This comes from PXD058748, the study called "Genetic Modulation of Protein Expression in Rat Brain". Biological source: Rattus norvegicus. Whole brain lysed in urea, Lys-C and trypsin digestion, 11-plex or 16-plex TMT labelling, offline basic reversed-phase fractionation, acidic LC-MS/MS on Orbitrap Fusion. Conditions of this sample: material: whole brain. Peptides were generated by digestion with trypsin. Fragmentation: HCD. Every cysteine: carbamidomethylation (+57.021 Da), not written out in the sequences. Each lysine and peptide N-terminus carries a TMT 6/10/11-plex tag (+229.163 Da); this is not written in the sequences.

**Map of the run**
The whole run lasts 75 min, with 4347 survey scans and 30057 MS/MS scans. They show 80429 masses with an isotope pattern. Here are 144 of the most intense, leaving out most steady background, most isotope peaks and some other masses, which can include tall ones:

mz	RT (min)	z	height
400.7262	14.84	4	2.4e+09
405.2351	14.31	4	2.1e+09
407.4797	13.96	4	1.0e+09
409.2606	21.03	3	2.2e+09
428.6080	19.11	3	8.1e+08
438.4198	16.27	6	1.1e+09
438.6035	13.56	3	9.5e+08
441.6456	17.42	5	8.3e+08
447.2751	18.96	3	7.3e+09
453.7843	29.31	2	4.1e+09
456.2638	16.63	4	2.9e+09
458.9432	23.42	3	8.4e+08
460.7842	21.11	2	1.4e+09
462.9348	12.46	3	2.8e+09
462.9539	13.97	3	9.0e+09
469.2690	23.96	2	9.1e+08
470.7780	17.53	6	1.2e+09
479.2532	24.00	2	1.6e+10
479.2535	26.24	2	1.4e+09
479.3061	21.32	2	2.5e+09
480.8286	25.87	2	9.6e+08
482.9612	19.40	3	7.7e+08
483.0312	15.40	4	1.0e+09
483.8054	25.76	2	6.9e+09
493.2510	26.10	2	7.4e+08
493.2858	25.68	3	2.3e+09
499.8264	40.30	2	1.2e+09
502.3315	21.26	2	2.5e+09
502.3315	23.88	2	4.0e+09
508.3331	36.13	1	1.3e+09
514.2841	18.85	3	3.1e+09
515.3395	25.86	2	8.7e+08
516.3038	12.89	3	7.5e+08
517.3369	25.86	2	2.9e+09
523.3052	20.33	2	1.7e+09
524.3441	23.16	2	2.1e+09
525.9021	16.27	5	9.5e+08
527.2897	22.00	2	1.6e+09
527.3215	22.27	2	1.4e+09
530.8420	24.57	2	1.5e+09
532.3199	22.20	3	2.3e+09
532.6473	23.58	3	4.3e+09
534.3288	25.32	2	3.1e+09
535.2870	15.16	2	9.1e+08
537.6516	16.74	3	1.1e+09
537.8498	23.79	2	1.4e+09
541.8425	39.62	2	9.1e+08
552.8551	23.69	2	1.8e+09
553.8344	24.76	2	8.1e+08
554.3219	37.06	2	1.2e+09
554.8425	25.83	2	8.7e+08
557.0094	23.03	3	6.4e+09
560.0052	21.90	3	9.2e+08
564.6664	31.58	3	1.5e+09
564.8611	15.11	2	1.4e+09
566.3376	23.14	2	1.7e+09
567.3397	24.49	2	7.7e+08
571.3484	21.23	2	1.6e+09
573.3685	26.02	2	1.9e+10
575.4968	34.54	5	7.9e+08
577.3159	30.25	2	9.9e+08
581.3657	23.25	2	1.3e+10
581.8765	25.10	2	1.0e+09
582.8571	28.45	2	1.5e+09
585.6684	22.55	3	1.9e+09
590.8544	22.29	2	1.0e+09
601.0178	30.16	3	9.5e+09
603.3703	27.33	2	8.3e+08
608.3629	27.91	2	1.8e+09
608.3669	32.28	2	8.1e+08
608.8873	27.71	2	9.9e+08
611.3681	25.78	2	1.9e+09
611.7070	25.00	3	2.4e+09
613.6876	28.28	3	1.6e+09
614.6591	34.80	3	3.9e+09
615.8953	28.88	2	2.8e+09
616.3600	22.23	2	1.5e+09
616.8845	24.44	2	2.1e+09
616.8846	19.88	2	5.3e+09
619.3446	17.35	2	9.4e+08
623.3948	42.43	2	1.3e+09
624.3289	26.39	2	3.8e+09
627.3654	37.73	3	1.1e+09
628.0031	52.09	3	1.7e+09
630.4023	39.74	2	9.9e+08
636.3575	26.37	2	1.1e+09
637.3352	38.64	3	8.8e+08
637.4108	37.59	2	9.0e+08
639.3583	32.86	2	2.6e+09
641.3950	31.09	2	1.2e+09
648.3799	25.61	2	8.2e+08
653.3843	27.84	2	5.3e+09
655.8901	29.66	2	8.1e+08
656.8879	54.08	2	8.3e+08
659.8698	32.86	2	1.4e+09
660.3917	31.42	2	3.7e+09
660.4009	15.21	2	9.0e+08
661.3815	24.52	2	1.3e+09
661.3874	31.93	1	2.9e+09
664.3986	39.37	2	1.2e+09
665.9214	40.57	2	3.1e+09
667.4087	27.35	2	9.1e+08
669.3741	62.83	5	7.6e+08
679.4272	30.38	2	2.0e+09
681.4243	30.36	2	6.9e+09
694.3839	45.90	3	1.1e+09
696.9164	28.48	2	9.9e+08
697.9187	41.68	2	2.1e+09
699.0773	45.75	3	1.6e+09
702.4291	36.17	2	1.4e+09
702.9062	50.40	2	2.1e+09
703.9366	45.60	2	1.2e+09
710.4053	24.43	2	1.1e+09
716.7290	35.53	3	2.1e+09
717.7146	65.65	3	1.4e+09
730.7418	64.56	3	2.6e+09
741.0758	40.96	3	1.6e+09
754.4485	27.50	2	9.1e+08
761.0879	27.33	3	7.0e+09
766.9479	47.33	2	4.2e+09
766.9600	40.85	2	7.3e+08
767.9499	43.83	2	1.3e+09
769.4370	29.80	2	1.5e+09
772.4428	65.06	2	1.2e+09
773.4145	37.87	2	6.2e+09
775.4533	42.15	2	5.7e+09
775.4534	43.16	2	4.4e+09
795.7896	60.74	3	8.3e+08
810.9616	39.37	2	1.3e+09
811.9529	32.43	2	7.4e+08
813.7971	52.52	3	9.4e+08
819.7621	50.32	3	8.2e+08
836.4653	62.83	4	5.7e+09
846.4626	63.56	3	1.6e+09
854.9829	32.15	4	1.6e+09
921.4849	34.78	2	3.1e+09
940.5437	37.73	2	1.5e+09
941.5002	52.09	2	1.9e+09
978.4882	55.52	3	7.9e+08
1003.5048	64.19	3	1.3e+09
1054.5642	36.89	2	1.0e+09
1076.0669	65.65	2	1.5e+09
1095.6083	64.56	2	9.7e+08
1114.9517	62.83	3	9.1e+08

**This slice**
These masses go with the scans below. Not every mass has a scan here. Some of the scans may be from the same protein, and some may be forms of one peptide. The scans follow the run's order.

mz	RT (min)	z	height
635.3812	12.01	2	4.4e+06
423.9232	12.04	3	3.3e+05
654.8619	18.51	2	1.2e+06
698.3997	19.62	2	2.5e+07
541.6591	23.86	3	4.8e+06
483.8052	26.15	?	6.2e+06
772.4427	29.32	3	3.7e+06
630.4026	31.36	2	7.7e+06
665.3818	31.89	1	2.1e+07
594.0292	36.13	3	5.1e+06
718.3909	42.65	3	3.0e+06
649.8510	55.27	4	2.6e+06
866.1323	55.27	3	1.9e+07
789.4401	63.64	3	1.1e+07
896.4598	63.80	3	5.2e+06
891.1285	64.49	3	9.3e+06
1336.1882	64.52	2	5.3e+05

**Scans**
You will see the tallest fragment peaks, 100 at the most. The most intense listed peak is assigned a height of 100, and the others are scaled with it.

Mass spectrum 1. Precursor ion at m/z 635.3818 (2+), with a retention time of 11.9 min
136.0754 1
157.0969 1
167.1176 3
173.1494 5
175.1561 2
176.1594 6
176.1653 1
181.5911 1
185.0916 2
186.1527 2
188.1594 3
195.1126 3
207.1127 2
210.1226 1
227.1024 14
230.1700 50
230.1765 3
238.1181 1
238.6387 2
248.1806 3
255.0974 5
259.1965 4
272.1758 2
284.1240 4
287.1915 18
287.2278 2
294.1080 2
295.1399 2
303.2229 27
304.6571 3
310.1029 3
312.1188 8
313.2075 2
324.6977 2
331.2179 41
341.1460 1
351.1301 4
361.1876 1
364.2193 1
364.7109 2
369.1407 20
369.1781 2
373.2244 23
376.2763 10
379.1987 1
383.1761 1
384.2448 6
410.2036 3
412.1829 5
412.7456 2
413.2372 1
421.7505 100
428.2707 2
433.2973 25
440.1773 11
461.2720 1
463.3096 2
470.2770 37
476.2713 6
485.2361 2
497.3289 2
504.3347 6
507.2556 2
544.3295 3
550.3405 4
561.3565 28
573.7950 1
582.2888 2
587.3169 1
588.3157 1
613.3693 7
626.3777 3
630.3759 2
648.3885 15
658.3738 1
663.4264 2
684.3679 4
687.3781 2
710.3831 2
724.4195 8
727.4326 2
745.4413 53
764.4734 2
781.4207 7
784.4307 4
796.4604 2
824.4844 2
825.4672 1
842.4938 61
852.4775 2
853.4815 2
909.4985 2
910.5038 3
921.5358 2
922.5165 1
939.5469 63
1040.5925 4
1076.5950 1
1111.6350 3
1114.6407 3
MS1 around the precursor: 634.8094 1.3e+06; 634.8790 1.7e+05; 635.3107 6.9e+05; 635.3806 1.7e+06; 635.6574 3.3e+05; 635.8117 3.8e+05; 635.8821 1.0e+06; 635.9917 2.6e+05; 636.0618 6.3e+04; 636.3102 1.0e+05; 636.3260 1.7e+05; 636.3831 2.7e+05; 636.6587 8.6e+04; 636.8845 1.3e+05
Plausible peptides: {"TPPPSQGK": 0.99}
From: Myelin basic protein (Mbp, P02688)
Peak labels: y1 376.2763 | y2 433.2973 | y3 561.3565 | y4 648.3885 | y4++ 324.6977 | y5 745.4413 | y5++ 373.2244 | y6 842.4938 | y6++ 421.7505 | y7 939.5469 | y7++ 470.2770 | b1 331.2179 | b2 428.2707 | y3-NH3 544.3295 | y4-H2O 630.3759 | y5-H2O 727.4326 | y5-H2O++ 364.2193 | y5-NH3++ 364.7109 | y6-H2O 824.4844 | y6-NH3 825.4672 | y6-H2O++ 412.7456 | y6-NH3++ 413.2372 | y7-H2O 921.5358 | y7-NH3 922.5165 | y7-H2O++ 461.2720 | a1 303.2229 | a3 497.3289 | parent-H2O++ 626.3777 | internal PS-CO 157.0969 | internal PP-CO 167.1176 | internal PS 185.0916 | internal PP 195.1126 | internal PPPS 379.1987 | internal PPSQ 410.2036 | internal PPPSQ 507.2556 | cleaved tag 230.1700

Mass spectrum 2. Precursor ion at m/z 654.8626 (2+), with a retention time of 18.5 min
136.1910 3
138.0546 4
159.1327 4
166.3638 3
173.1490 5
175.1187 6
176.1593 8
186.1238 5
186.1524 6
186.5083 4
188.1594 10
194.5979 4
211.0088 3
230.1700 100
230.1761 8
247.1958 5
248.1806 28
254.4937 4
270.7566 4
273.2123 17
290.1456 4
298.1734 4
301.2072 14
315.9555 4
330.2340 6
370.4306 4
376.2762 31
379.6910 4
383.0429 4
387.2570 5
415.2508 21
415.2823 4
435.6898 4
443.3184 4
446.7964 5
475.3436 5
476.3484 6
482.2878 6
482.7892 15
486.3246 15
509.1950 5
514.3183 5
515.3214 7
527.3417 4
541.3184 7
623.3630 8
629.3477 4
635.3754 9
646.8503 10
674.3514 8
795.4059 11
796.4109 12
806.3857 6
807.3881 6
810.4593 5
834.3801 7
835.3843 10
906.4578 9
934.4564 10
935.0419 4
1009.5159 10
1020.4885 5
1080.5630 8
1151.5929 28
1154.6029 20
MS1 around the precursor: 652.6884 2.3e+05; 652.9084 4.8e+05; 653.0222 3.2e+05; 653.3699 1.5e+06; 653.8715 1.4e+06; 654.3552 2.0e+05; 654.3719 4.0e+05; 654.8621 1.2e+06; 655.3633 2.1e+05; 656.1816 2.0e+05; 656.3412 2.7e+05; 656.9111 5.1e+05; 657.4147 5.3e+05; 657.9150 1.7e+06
Plausible peptides: {"ANVCCVK": 0.99}
From: COP1, E3 ubiquitin ligase (Cop1, A0A096UWG1)
Peak labels: y1 376.2762 | y2 475.3436 | y3 635.3754 | y4 795.4059 | b1 301.2072 | b2 415.2508 | b3 514.3183 | b4 674.3514 | b5 834.3801 | a1 273.2123 | a2 387.2570 | a3 486.3246 | a5 806.3857 | cleaved tag 230.1700

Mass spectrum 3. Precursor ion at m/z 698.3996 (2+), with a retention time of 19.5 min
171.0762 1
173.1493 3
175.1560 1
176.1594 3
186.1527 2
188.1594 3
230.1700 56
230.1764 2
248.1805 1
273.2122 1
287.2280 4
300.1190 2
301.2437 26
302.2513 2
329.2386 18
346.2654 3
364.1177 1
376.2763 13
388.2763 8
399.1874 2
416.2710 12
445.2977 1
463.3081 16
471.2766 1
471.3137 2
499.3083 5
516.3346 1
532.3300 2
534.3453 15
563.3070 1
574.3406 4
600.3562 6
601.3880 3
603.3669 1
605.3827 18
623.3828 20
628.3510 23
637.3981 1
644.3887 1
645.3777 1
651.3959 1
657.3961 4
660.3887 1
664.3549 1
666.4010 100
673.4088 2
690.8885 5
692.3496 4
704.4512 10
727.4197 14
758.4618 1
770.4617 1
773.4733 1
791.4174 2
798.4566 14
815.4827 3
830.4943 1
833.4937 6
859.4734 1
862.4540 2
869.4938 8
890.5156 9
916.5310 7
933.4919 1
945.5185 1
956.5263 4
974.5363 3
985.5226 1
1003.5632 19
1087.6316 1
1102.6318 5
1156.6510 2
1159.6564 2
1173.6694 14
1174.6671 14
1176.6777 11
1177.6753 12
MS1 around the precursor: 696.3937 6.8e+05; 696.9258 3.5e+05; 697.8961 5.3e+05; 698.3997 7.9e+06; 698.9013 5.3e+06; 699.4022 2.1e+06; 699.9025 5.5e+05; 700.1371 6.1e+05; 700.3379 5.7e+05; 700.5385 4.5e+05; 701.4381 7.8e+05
Plausible peptides: {"VSM[Oxidation]EVAASK": 0.99}
From: 1-acylglycerol-3-phosphate O-acyltransferase 3 (Predicted), isoform CRA_b (Agpat3, A6JK33)
Peak labels: y1 376.2763 | y2 463.3081 | y3 534.3453 | y4 605.3827 | y5 704.4512 | y6 833.4937 | b1 329.2386 | b2 416.2710 | b3 563.3070 | b4 692.3496 | b5 791.4174 | b6 862.4540 | b7 933.4919 | y2-H2O 445.2977 | y3-H2O 516.3346 | y6-H2O 815.4827 | y7-CH4SO 916.5310 | y8-CH4SO 1003.5632 | b3-CH4SO 499.3083 | b4-CH4SO 628.3510 | b5-CH4SO 727.4197 | b6-CH4SO 798.4566 | b7-CH4SO 869.4938 | b8-CH4SO 956.5263 | a1 301.2437 | a2 388.2763 | a4 664.3549 | parent-CH4SO++ 666.4010 | internal SM[Oxidation]E 364.1177 | cleaved tag 230.1700

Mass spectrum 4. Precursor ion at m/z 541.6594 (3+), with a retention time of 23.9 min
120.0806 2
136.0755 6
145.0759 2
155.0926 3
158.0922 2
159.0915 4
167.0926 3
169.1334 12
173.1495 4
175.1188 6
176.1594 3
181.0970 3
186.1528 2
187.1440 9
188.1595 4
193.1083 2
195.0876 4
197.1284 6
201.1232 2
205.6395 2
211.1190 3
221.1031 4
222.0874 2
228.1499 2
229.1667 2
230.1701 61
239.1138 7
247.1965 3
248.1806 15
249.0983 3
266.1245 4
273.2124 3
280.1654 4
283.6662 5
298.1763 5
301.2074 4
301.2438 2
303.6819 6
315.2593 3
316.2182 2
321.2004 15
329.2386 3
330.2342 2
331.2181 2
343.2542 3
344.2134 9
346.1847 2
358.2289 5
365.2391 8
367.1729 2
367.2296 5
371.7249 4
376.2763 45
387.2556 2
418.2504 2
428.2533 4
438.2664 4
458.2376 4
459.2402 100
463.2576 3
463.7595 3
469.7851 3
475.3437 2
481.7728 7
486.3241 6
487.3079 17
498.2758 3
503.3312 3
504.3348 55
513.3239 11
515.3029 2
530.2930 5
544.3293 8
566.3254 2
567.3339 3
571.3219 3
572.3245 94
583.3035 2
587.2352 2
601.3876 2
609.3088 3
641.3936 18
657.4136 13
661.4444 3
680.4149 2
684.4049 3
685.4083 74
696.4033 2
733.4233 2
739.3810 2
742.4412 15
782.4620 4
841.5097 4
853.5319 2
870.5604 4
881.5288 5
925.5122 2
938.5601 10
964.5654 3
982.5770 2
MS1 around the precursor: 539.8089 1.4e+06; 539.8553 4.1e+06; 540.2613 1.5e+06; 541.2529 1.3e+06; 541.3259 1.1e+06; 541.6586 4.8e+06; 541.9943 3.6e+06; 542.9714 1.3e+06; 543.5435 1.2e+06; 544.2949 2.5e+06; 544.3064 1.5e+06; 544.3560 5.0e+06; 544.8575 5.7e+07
Plausible peptides: {"NDLIPVTHQK": 0.99}
From: Protocadherin 9 (Pcdh9, A0A8I5ZK96)
Peak labels: y1 376.2763 | y2 504.3348 | y3 641.3936 | y3++ 321.2004 | y4 742.4412 | y4++ 371.7249 | y5 841.5097 | y6 938.5601 | y6++ 469.7851 | b1 344.2134 | b2 459.2402 | b3 572.3245 | b4 685.4083 | b5 782.4620 | b6 881.5288 | b7 982.5770 | y2-H2O 486.3241 | y2-NH3 487.3079 | b7-H2O 964.5654 | a1 316.2182 | a3 544.3293 | a4 657.4136 | a6 853.5319 | internal PV-CO 169.1334 | internal PV 197.1284 | internal VT 201.1232 | internal TH-CO 211.1190 | internal TH-H2O 221.1031 | internal TH 239.1138 | internal HQ 266.1245 | internal PVT-H2O 280.1654 | internal PVT 298.1763 | internal THQ 367.1729 | cleaved tag 230.1701

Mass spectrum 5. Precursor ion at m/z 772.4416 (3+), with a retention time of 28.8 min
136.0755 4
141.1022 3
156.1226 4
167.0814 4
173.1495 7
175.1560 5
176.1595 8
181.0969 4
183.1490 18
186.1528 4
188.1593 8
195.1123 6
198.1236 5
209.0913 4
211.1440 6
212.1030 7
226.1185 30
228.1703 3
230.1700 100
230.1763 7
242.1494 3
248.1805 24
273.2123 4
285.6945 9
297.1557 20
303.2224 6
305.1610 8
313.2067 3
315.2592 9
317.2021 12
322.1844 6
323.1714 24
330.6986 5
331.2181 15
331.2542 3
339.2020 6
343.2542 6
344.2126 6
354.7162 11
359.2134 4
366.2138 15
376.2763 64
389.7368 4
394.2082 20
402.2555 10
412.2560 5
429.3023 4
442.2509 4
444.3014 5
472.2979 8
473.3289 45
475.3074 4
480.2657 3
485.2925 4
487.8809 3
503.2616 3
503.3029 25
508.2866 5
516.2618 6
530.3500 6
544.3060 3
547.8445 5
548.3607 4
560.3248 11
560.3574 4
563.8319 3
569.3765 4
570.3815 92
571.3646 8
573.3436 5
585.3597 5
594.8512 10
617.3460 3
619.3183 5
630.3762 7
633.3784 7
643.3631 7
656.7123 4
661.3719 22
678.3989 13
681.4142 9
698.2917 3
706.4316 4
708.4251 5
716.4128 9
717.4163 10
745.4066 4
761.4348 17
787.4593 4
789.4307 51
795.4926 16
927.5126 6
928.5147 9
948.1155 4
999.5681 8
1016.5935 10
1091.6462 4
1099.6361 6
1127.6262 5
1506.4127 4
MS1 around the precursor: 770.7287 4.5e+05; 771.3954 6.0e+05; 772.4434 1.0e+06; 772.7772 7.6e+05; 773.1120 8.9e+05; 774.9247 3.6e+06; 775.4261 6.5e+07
Plausible peptides: {"TATGTQPLQPPQAPQPPK": 0.99}
From: RAB GTPase activating protein 1-like (Rabgap1l, A0A8I6AXS5)
Peak labels: y1 376.2763 | y2 473.3289 | y3 570.3815 | y3++ 285.6945 | y5 795.4926 | y8 1091.6462 | y9++ 594.8512 | b1 331.2181 | b2 402.2555 | b3 503.3029 | b4 560.3248 | b5 661.3719 | b6 789.4307 | b8 999.5681 | b9 1127.6262 | y4-NH3 681.4142 | y5-NH3++ 389.7368 | b3-H2O 485.2925 | b5-H2O 643.3631 | a1 303.2224 | a3 475.3074 | a5 633.3784 | a6 761.4348 | a9 1099.6361 | internal PQA 297.1557 | internal QPP 323.1714 | internal QPL 339.2020 | internal PPQA 394.2082 | internal PPQAPQ 619.3183 | cleaved tag 230.1700

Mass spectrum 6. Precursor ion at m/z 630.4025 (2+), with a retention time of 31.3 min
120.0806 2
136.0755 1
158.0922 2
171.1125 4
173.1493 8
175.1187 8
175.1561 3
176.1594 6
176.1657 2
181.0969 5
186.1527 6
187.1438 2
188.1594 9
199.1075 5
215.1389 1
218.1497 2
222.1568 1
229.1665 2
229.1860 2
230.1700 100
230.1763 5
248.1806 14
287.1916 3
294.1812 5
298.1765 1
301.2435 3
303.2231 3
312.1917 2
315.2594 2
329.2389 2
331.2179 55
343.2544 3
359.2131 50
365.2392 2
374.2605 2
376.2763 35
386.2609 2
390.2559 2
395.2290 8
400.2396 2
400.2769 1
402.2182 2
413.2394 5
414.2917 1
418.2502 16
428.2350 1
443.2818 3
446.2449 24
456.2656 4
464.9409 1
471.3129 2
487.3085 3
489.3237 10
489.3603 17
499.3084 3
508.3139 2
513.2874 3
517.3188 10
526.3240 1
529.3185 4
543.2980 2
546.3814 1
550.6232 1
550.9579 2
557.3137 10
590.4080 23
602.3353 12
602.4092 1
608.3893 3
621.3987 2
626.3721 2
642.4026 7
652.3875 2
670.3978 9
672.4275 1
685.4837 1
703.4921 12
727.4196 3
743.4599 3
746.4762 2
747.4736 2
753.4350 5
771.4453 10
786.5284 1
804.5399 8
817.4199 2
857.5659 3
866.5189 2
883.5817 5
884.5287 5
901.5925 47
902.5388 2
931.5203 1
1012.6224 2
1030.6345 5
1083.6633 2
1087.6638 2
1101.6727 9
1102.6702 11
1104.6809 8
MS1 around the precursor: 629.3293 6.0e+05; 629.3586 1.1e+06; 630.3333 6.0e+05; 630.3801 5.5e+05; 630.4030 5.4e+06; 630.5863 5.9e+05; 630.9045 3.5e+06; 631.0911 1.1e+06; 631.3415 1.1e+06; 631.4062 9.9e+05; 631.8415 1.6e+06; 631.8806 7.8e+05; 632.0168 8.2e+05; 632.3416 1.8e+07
Plausible peptides: {"EPTLTLK": 0.60, "EPTLTIK": 0.35}
From: Spermatid perinuclear RNA-binding protein (Strbp, Q9JKU6)
Peak labels, taking the likeliest candidate: y1 376.2763 | y2 489.3603 | y3 590.4080 | y4 703.4921 | y5 804.5399 | y6 901.5925 | b1 359.2131 | b2 456.2656 | b3 557.3137 | b4 670.3978 | b5 771.4453 | b6 884.5287 | y4-H2O 685.4837 | y5-H2O 786.5284 | y6-H2O 883.5817 | b4-H2O 652.3875 | b5-H2O 753.4350 | b6-H2O 866.5189 | a1 331.2179 | a3 529.3185 | a4 642.4026 | parent-H2O++ 621.3987 | internal PT-CO 171.1125 | internal PT-H2O 181.0969 | internal TL-CO 187.1438 | internal PT 199.1075 | internal TL 215.1389 | internal PTL-H2O 294.1812 | internal PTL 312.1917 | internal PTLT 413.2394 | internal PTLTL 526.3240 | cleaved tag 230.1700

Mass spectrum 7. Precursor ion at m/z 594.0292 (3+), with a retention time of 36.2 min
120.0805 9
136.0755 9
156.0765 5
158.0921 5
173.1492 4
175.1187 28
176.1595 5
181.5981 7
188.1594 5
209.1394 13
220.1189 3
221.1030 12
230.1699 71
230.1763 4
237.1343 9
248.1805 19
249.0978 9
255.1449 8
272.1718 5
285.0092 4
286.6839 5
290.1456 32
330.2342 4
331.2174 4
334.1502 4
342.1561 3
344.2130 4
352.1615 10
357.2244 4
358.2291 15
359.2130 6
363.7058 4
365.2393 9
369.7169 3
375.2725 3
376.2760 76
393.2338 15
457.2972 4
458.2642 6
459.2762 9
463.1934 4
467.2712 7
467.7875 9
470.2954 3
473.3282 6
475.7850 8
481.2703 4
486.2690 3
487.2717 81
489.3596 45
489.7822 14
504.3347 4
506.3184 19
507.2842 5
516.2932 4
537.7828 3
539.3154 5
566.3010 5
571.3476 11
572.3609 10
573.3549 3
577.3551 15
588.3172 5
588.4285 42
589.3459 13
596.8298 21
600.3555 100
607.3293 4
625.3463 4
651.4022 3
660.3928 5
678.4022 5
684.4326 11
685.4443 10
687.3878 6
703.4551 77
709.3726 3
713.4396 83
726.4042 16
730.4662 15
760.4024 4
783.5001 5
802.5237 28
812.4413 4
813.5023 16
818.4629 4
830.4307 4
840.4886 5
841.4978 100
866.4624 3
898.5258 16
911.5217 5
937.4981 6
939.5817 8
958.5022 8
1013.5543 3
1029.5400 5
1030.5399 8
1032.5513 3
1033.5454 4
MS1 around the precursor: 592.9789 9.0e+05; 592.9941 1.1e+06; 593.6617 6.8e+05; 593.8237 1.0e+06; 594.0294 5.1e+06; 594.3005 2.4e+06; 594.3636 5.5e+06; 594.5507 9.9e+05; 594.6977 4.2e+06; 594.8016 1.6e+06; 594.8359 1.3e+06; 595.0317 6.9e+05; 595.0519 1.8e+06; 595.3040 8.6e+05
Plausible peptides: {"QEILQHVDVIK": 0.99}
From: ST8 alpha-N-acetyl-neuraminide alpha-2,8-sialyltransferase 3 (St8sia3, G3V8D0)
Peak labels: y1 376.2760 | y2 489.3596 | y3 588.4285 | y4 703.4551 | y5 802.5237 | y6 939.5817 | y6++ 470.2954 | b1 358.2291 | b2 487.2717 | b3 600.3555 | b4 713.4396 | b5 841.4978 | b6++ 489.7822 | b7++ 539.3154 | b8++ 596.8298 | y4-H2O 685.4443 | b6-NH3++ 481.2703 | b8-NH3++ 588.3172 | a1 330.2342 | a2 459.2762 | a3 572.3609 | a5 813.5023 | internal HV-CO 209.1394 | internal HV 237.1343 | internal HVD 352.1615 | cleaved tag 230.1699

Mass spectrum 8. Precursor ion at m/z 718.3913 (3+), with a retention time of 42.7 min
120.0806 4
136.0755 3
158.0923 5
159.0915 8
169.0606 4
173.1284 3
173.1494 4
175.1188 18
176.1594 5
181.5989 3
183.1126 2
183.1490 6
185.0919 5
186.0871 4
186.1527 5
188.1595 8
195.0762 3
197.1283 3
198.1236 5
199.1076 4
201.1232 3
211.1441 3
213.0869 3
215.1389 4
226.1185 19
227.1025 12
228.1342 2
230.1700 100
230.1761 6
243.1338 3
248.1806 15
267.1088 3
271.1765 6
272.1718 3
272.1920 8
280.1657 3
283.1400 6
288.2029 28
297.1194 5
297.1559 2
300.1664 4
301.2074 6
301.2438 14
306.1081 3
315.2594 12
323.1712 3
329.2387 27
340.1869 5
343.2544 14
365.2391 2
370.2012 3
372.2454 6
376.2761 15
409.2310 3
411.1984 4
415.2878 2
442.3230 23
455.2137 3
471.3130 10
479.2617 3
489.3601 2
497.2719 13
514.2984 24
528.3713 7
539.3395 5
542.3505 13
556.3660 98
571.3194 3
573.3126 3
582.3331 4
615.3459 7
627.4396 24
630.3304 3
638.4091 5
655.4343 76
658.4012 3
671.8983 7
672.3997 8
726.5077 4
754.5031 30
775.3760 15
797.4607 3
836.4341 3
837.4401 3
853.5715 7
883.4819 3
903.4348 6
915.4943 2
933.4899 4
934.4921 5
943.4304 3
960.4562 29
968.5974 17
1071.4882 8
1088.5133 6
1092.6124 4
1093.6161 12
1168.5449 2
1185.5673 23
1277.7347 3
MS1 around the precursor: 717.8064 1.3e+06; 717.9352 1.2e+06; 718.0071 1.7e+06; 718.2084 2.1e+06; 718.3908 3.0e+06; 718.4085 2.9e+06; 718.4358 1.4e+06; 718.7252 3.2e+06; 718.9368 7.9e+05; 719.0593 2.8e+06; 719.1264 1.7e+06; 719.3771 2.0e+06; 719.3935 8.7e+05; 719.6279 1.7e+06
Plausible peptides: {"VLNVVVDPQGQCTPEIR": 0.99}
From: Receptor-type tyrosine-protein phosphatase R (Ptprr, O08617)
Peak labels: y1 175.1188 | y2 288.2029 | y4 514.2984 | y5 615.3459 | y6 775.3760 | y7 903.4348 | y8 960.4562 | y9 1088.5133 | y10 1185.5673 | b1 329.2387 | b2 442.3230 | b3 556.3660 | b4 655.4343 | b5 754.5031 | b6 853.5715 | b7 968.5974 | y1-NH3 158.0923 | y2-NH3 271.1765 | y4-NH3 497.2719 | y8-NH3 943.4304 | y9-NH3 1071.4882 | y10-NH3 1168.5449 | b3-NH3 539.3395 | b4-NH3 638.4091 | a1 301.2438 | a3 528.3713 | a4 627.4396 | a5 726.5077 | internal DP-CO 185.0919 | internal QG 186.0871 | internal PQ-CO 198.1236 | internal TP 199.1076 | internal DP 213.0869 | internal EI-CO 215.1389 | internal PQ 226.1185 | internal PE 227.1025 | internal LN 228.1342 | internal EI 243.1338 | internal PQG 283.1400 | internal PEI 340.1869 | internal PQGQ 411.1984 | cleaved tag 230.1700

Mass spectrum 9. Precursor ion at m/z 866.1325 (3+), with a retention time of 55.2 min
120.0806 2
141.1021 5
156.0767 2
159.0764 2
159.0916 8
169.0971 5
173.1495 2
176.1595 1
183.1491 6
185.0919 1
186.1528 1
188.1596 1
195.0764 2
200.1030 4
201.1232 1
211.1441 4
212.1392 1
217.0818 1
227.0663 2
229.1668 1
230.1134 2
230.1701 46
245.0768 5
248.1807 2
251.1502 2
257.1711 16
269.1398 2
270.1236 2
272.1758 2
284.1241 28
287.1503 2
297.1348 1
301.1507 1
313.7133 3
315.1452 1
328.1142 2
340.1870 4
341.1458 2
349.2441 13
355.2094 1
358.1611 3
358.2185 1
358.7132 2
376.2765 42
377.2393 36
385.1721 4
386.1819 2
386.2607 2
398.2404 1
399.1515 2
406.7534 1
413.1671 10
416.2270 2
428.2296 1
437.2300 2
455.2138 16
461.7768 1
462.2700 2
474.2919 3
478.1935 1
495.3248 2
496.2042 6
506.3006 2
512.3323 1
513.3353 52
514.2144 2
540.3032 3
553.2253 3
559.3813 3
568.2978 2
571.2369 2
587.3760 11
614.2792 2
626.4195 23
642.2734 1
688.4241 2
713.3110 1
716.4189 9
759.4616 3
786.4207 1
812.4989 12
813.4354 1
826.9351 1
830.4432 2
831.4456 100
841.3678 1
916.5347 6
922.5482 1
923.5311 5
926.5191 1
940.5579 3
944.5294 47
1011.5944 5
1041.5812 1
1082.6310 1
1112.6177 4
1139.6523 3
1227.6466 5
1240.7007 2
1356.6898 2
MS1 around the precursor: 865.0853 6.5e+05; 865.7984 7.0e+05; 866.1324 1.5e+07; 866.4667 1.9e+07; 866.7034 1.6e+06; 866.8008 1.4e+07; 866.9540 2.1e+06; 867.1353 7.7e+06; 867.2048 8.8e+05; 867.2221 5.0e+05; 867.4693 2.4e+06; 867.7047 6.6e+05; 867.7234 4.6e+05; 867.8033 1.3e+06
Plausible peptides: {"FPLEDIPADETGAAQWLHK": 0.99}
From: 1-acylglycerol-3-phosphate O-acyltransferase 3 (Predicted), isoform CRA_b (Agpat3, A6JK33)
Peak labels: y1 376.2765 | y2 513.3353 | y2++ 257.1711 | y3 626.4195 | y3++ 313.7133 | y4 812.4989 | y4++ 406.7534 | y5 940.5579 | y6 1011.5944 | y6++ 506.3006 | y7 1082.6310 | y8 1139.6523 | y9 1240.7007 | y13++ 826.9351 | b1 377.2393 | b2 474.2919 | b3 587.3760 | b4 716.4189 | b5 831.4456 | b6 944.5294 | b7 1041.5812 | b8 1112.6177 | b9 1227.6466 | b10 1356.6898 | y2-H2O 495.3248 | y4-NH3++ 398.2404 | y5-NH3 923.5311 | y5-NH3++ 462.2700 | b5-H2O 813.4354 | b6-H2O 926.5191 | a1 349.2441 | a3 559.3813 | a4 688.4241 | a6 916.5347 | internal PA-CO 141.1021 | internal TG 159.0764 | internal PA 169.0971 | internal PL-CO 183.1491 | internal AQ 200.1030 | internal PL 211.1441 | internal ED-CO 217.0818 | internal ED-H2O 227.0663 | internal TGA 230.1134 | internal ED 245.0768 | internal LH 251.1502 | internal PAD 284.1241 | internal QW-CO 287.1503 | internal TGAA 301.1507 | internal QW 315.1452 | internal PLE 340.1870 | internal LED 358.1611 | internal AQW 386.1819 | internal PADE 413.1671 | internal QWL 428.2296 | internal WLH 437.2300 | internal PLED 455.2138 | internal PADET 514.2144 | internal PLEDI 568.2978 | internal PADETG 571.2369 | immonium F 120.0806 | immonium W 159.0916 | cleaved tag 230.1701

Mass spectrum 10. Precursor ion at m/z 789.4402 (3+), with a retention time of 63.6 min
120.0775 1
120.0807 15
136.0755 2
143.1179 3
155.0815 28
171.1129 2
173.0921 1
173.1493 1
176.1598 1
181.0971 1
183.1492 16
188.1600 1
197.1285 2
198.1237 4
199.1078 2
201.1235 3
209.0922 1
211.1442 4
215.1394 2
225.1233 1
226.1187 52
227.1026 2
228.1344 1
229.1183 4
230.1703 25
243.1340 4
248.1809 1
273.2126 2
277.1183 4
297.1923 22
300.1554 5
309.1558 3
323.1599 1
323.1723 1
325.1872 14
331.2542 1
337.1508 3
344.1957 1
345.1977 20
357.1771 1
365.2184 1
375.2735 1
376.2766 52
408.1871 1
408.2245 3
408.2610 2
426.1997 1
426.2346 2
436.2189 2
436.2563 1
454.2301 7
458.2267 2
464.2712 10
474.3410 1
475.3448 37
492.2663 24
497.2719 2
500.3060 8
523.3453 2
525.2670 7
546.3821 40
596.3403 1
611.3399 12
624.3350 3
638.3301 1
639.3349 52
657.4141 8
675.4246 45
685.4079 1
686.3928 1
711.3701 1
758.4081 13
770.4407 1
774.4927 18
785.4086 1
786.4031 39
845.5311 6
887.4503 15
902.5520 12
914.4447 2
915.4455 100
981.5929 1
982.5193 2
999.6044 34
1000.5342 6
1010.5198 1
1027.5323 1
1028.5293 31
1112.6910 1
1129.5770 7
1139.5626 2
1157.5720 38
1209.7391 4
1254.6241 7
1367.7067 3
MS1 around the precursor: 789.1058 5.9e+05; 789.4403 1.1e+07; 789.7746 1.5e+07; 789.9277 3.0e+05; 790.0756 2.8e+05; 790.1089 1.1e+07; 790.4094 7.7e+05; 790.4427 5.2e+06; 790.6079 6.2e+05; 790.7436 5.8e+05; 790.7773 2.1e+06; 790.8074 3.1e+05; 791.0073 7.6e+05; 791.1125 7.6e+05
Plausible peptides: {"DFFFELEPLPGAVEAVK": 0.99}
From: 5',3'-nucleotidase, mitochondrial (Nt5m, D4A5J2)
Peak labels: y1 376.2766 | y2 475.3448 | y3 546.3821 | y4 675.4246 | y5 774.4927 | y6 845.5311 | y7 902.5520 | y8 999.6044 | y8++ 500.3060 | y9 1112.6910 | y10 1209.7391 | b1 345.1977 | b2 492.2663 | b3 639.3349 | b4 786.4031 | b5 915.4455 | b6 1028.5293 | b7 1157.5720 | b8 1254.6241 | b9 1367.7067 | y4-H2O 657.4141 | y8-H2O 981.5929 | b6-H2O 1010.5198 | b7-H2O 1139.5626 | a2 464.2712 | a3 611.3399 | a4 758.4081 | a5 887.4503 | a6 1000.5342 | a7 1129.5770 | internal AV-CO 143.1179 | internal PG 155.0815 | internal AV 171.1129 | internal PL-CO 183.1492 | internal EP-CO 199.1078 | internal VE-CO 201.1235 | internal EP-H2O 209.0922 | internal PL 211.1442 | internal EL-CO 215.1394 | internal EL-H2O 225.1233 | internal PGA 226.1187 | internal EP 227.1026 | internal GAV 228.1344 | internal VE 229.1183 | internal EL 243.1340 | internal FE 277.1183 | internal AVE 300.1554 | internal PGAV 325.1872 | internal GAVE 357.1771 | internal PLPG 365.2184 | internal PLPGA 436.2563 | internal PGAVE 454.2301 | internal PGAVEA 525.2670 | immonium F 120.0807 | cleaved tag 230.1703

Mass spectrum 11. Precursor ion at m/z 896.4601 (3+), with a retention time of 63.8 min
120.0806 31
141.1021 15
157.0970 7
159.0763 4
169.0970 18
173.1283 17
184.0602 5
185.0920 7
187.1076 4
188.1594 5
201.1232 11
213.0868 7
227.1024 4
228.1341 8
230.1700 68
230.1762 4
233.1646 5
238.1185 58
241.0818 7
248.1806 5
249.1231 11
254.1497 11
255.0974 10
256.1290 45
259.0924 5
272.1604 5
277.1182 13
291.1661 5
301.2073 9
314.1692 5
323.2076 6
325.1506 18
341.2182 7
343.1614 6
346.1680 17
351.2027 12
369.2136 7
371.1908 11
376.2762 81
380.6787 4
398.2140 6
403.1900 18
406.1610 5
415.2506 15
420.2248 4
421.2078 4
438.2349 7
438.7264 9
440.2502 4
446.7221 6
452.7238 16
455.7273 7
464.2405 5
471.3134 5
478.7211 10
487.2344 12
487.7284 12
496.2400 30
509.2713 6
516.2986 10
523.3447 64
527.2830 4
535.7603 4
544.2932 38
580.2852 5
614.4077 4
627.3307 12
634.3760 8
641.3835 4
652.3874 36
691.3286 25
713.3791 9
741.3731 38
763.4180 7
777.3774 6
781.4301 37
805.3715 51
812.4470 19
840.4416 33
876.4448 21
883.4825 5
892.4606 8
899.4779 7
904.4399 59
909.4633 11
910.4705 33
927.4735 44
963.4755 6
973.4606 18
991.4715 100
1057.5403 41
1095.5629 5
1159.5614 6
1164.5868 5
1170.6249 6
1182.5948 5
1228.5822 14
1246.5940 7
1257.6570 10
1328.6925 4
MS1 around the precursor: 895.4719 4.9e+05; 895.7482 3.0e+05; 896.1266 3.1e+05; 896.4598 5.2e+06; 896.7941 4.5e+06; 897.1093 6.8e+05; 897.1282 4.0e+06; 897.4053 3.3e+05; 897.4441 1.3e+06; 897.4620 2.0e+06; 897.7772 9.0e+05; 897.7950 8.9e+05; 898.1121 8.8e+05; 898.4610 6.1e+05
Plausible peptides: {"ANEM[Oxidation]NVSPASLASLFEEEFK": 0.99}
From: cysteine--tRNA ligase (Cars2, A0A8I5ZXZ9)
Peak labels: y1 376.2762 | y2 523.3447 | y3 652.3874 | y4 781.4301 | y5 910.4705 | y6 1057.5403 | y7 1170.6249 | y8 1257.6570 | y9 1328.6925 | b1 301.2073 | b2 415.2506 | b3 544.2932 | b4 691.3286 | b5 805.3715 | b6 904.4399 | b7 991.4715 | b9 1159.5614 | b10 1246.5940 | y3-H2O 634.3760 | y4-H2O 763.4180 | y13-NH3++ 840.4416 | b4-CH4SO 627.3307 | b5-CH4SO 741.3731 | b7-CH4SO 927.4735 | b7-H2O 973.4606 | b9-CH4SO 1095.5629 | b10-CH4SO 1182.5948 | b10-H2O 1228.5822 | a3 516.2986 | a5 777.3774 | a6 876.4448 | a7 963.4755 | internal PA-CO 141.1021 | internal SP-CO 157.0970 | internal AS 159.0763 | internal PA 169.0970 | internal SL-CO 173.1283 | internal SP 185.0920 | internal VS 187.1076 | internal SL 201.1232 | internal SPA-H2O 238.1185 | internal EE-H2O 241.0818 | internal FE-CO 249.1231 | internal ASL-H2O 254.1497 | internal SPA 256.1290 | internal EE 259.0924 | internal ASL 272.1604 | internal FE 277.1182 | internal SPAS 343.1614 | internal PASL 369.2136 | internal FEE 406.1610 | internal PASLA 440.2502 | internal PASLAS 527.2830 | immonium F 120.0806 | cleaved tag 230.1700

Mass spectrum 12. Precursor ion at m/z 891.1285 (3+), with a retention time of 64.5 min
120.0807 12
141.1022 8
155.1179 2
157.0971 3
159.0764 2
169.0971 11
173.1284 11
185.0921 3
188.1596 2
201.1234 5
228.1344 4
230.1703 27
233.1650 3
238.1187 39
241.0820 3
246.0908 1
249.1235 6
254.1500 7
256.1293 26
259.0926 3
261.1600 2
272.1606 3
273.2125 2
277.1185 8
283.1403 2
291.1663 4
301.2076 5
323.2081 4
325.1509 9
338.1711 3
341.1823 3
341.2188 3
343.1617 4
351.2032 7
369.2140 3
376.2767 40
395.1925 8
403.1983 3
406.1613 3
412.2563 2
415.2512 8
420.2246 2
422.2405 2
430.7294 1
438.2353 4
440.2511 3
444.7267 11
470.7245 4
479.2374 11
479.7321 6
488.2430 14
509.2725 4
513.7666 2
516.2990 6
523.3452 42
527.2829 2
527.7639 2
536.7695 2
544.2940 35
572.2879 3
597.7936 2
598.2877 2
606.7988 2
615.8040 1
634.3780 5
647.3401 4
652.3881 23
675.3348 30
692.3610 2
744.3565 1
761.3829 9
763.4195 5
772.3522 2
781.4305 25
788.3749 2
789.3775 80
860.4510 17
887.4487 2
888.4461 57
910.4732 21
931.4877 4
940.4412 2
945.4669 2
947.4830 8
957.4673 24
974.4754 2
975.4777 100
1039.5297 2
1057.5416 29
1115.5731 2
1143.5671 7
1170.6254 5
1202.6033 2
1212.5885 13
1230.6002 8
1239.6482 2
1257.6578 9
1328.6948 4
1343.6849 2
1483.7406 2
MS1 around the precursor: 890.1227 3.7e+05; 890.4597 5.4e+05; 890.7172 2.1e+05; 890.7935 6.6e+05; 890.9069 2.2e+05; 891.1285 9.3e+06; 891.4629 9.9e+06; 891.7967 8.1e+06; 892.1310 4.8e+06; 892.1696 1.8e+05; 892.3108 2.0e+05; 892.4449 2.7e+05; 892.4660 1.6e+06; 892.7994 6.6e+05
Relative to scan 11, this peptide measures about 15.99 Da lighter. Recurring here: that scan's y2, y3, y4, y5, y6, y7, y8 and y9. Moved by the same mass: that scan's b4 to 675.3348, b5 to 789.3775, b6 to 888.4461, b7 to 975.4777, b9 to 1143.5671.
Plausible peptides: {"ANEMNVSPASLASLFEEEFK": 0.99}
From: cysteine--tRNA ligase (Cars2, A0A8I5ZXZ9)
Peak labels: y1 376.2767 | y2 523.3452 | y3 652.3881 | y4 781.4305 | y5 910.4732 | y6 1057.5416 | y7 1170.6254 | y8 1257.6578 | y9 1328.6948 | b1 301.2076 | b2 415.2512 | b3 544.2940 | b4 675.3348 | b5 789.3775 | b6 888.4461 | b7 975.4777 | b9 1143.5671 | b10 1230.6002 | b11 1343.6849 | y3-H2O 634.3780 | y4-H2O 763.4195 | y6-H2O 1039.5297 | y8-H2O 1239.6482 | b5-NH3 772.3522 | b7-H2O 957.4673 | b10-H2O 1212.5885 | b13-H2O 1483.7406 | a1 273.2125 | a3 516.2990 | a4 647.3401 | a5 761.3829 | a6 860.4510 | a7 947.4830 | a9 1115.5731 | a10 1202.6033 | internal PA-CO 141.1022 | internal SP-CO 157.0971 | internal AS 159.0764 | internal PA 169.0971 | internal SL-CO 173.1284 | internal SP 185.0921 | internal SL 201.1234 | internal LF-CO 233.1650 | internal SPA-H2O 238.1187 | internal EE-H2O 241.0820 | internal MN 246.0908 | internal FE-CO 249.1235 | internal ASL-H2O 254.1500 | internal SPA 256.1293 | internal EE 259.0926 | internal LF 261.1600 | internal ASL 272.1606 | internal FE 277.1185 | internal SPAS 343.1617 | internal PASL 369.2140 | internal FEE 406.1613 | internal PASLA 440.2511 | internal PASLAS 527.2829 | immonium F 120.0807 | cleaved tag 230.1703

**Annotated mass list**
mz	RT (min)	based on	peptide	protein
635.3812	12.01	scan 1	TPPPSQGK	Mbp
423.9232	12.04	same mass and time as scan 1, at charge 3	TPPPSQGK	Mbp
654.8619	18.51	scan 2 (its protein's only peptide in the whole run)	ANVCCVK	Cop1 (rests on one peptide)
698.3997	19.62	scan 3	VSM[Oxidation]EVAASK	Agpat3
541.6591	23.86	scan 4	NDLIPVTHQK	Pcdh9
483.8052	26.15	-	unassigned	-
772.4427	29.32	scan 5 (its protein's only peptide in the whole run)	TATGTQPLQPPQAPQPPK	Rabgap1l (rests on one peptide)
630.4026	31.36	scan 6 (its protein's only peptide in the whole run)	EPTLTLK (I or L uncertain)	Strbp (rests on one peptide)
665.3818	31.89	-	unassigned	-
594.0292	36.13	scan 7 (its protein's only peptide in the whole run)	QEILQHVDVIK	St8sia3 (rests on one peptide)
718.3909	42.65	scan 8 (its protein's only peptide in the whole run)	VLNVVVDPQGQCTPEIR	Ptprr (rests on one peptide)
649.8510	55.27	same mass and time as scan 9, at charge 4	FPLEDIPADETGAAQWLHK	Agpat3
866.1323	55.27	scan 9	FPLEDIPADETGAAQWLHK	Agpat3
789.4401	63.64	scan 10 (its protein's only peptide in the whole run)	DFFFELEPLPGAVEAVK	Nt5m (rests on one peptide)
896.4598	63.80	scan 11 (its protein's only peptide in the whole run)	ANEM[Oxidation]NVSPASLASLFEEEFK	Cars2 (rests on one peptide)
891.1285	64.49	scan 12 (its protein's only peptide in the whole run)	ANEMNVSPASLASLFEEEFK	Cars2 (rests on one peptide)
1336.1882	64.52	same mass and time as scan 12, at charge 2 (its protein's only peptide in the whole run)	ANEMNVSPASLASLFEEEFK	Cars2 (rests on one peptide)

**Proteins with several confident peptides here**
- Scans 3 and 9: 2 peptides of 1-acylglycerol-3-phosphate O-acyltransferase 3 (Predicted), isoform CRA_b (Agpat3, A6JK33). These scans cover residues 187-195 and 258-276 of its 376 residues.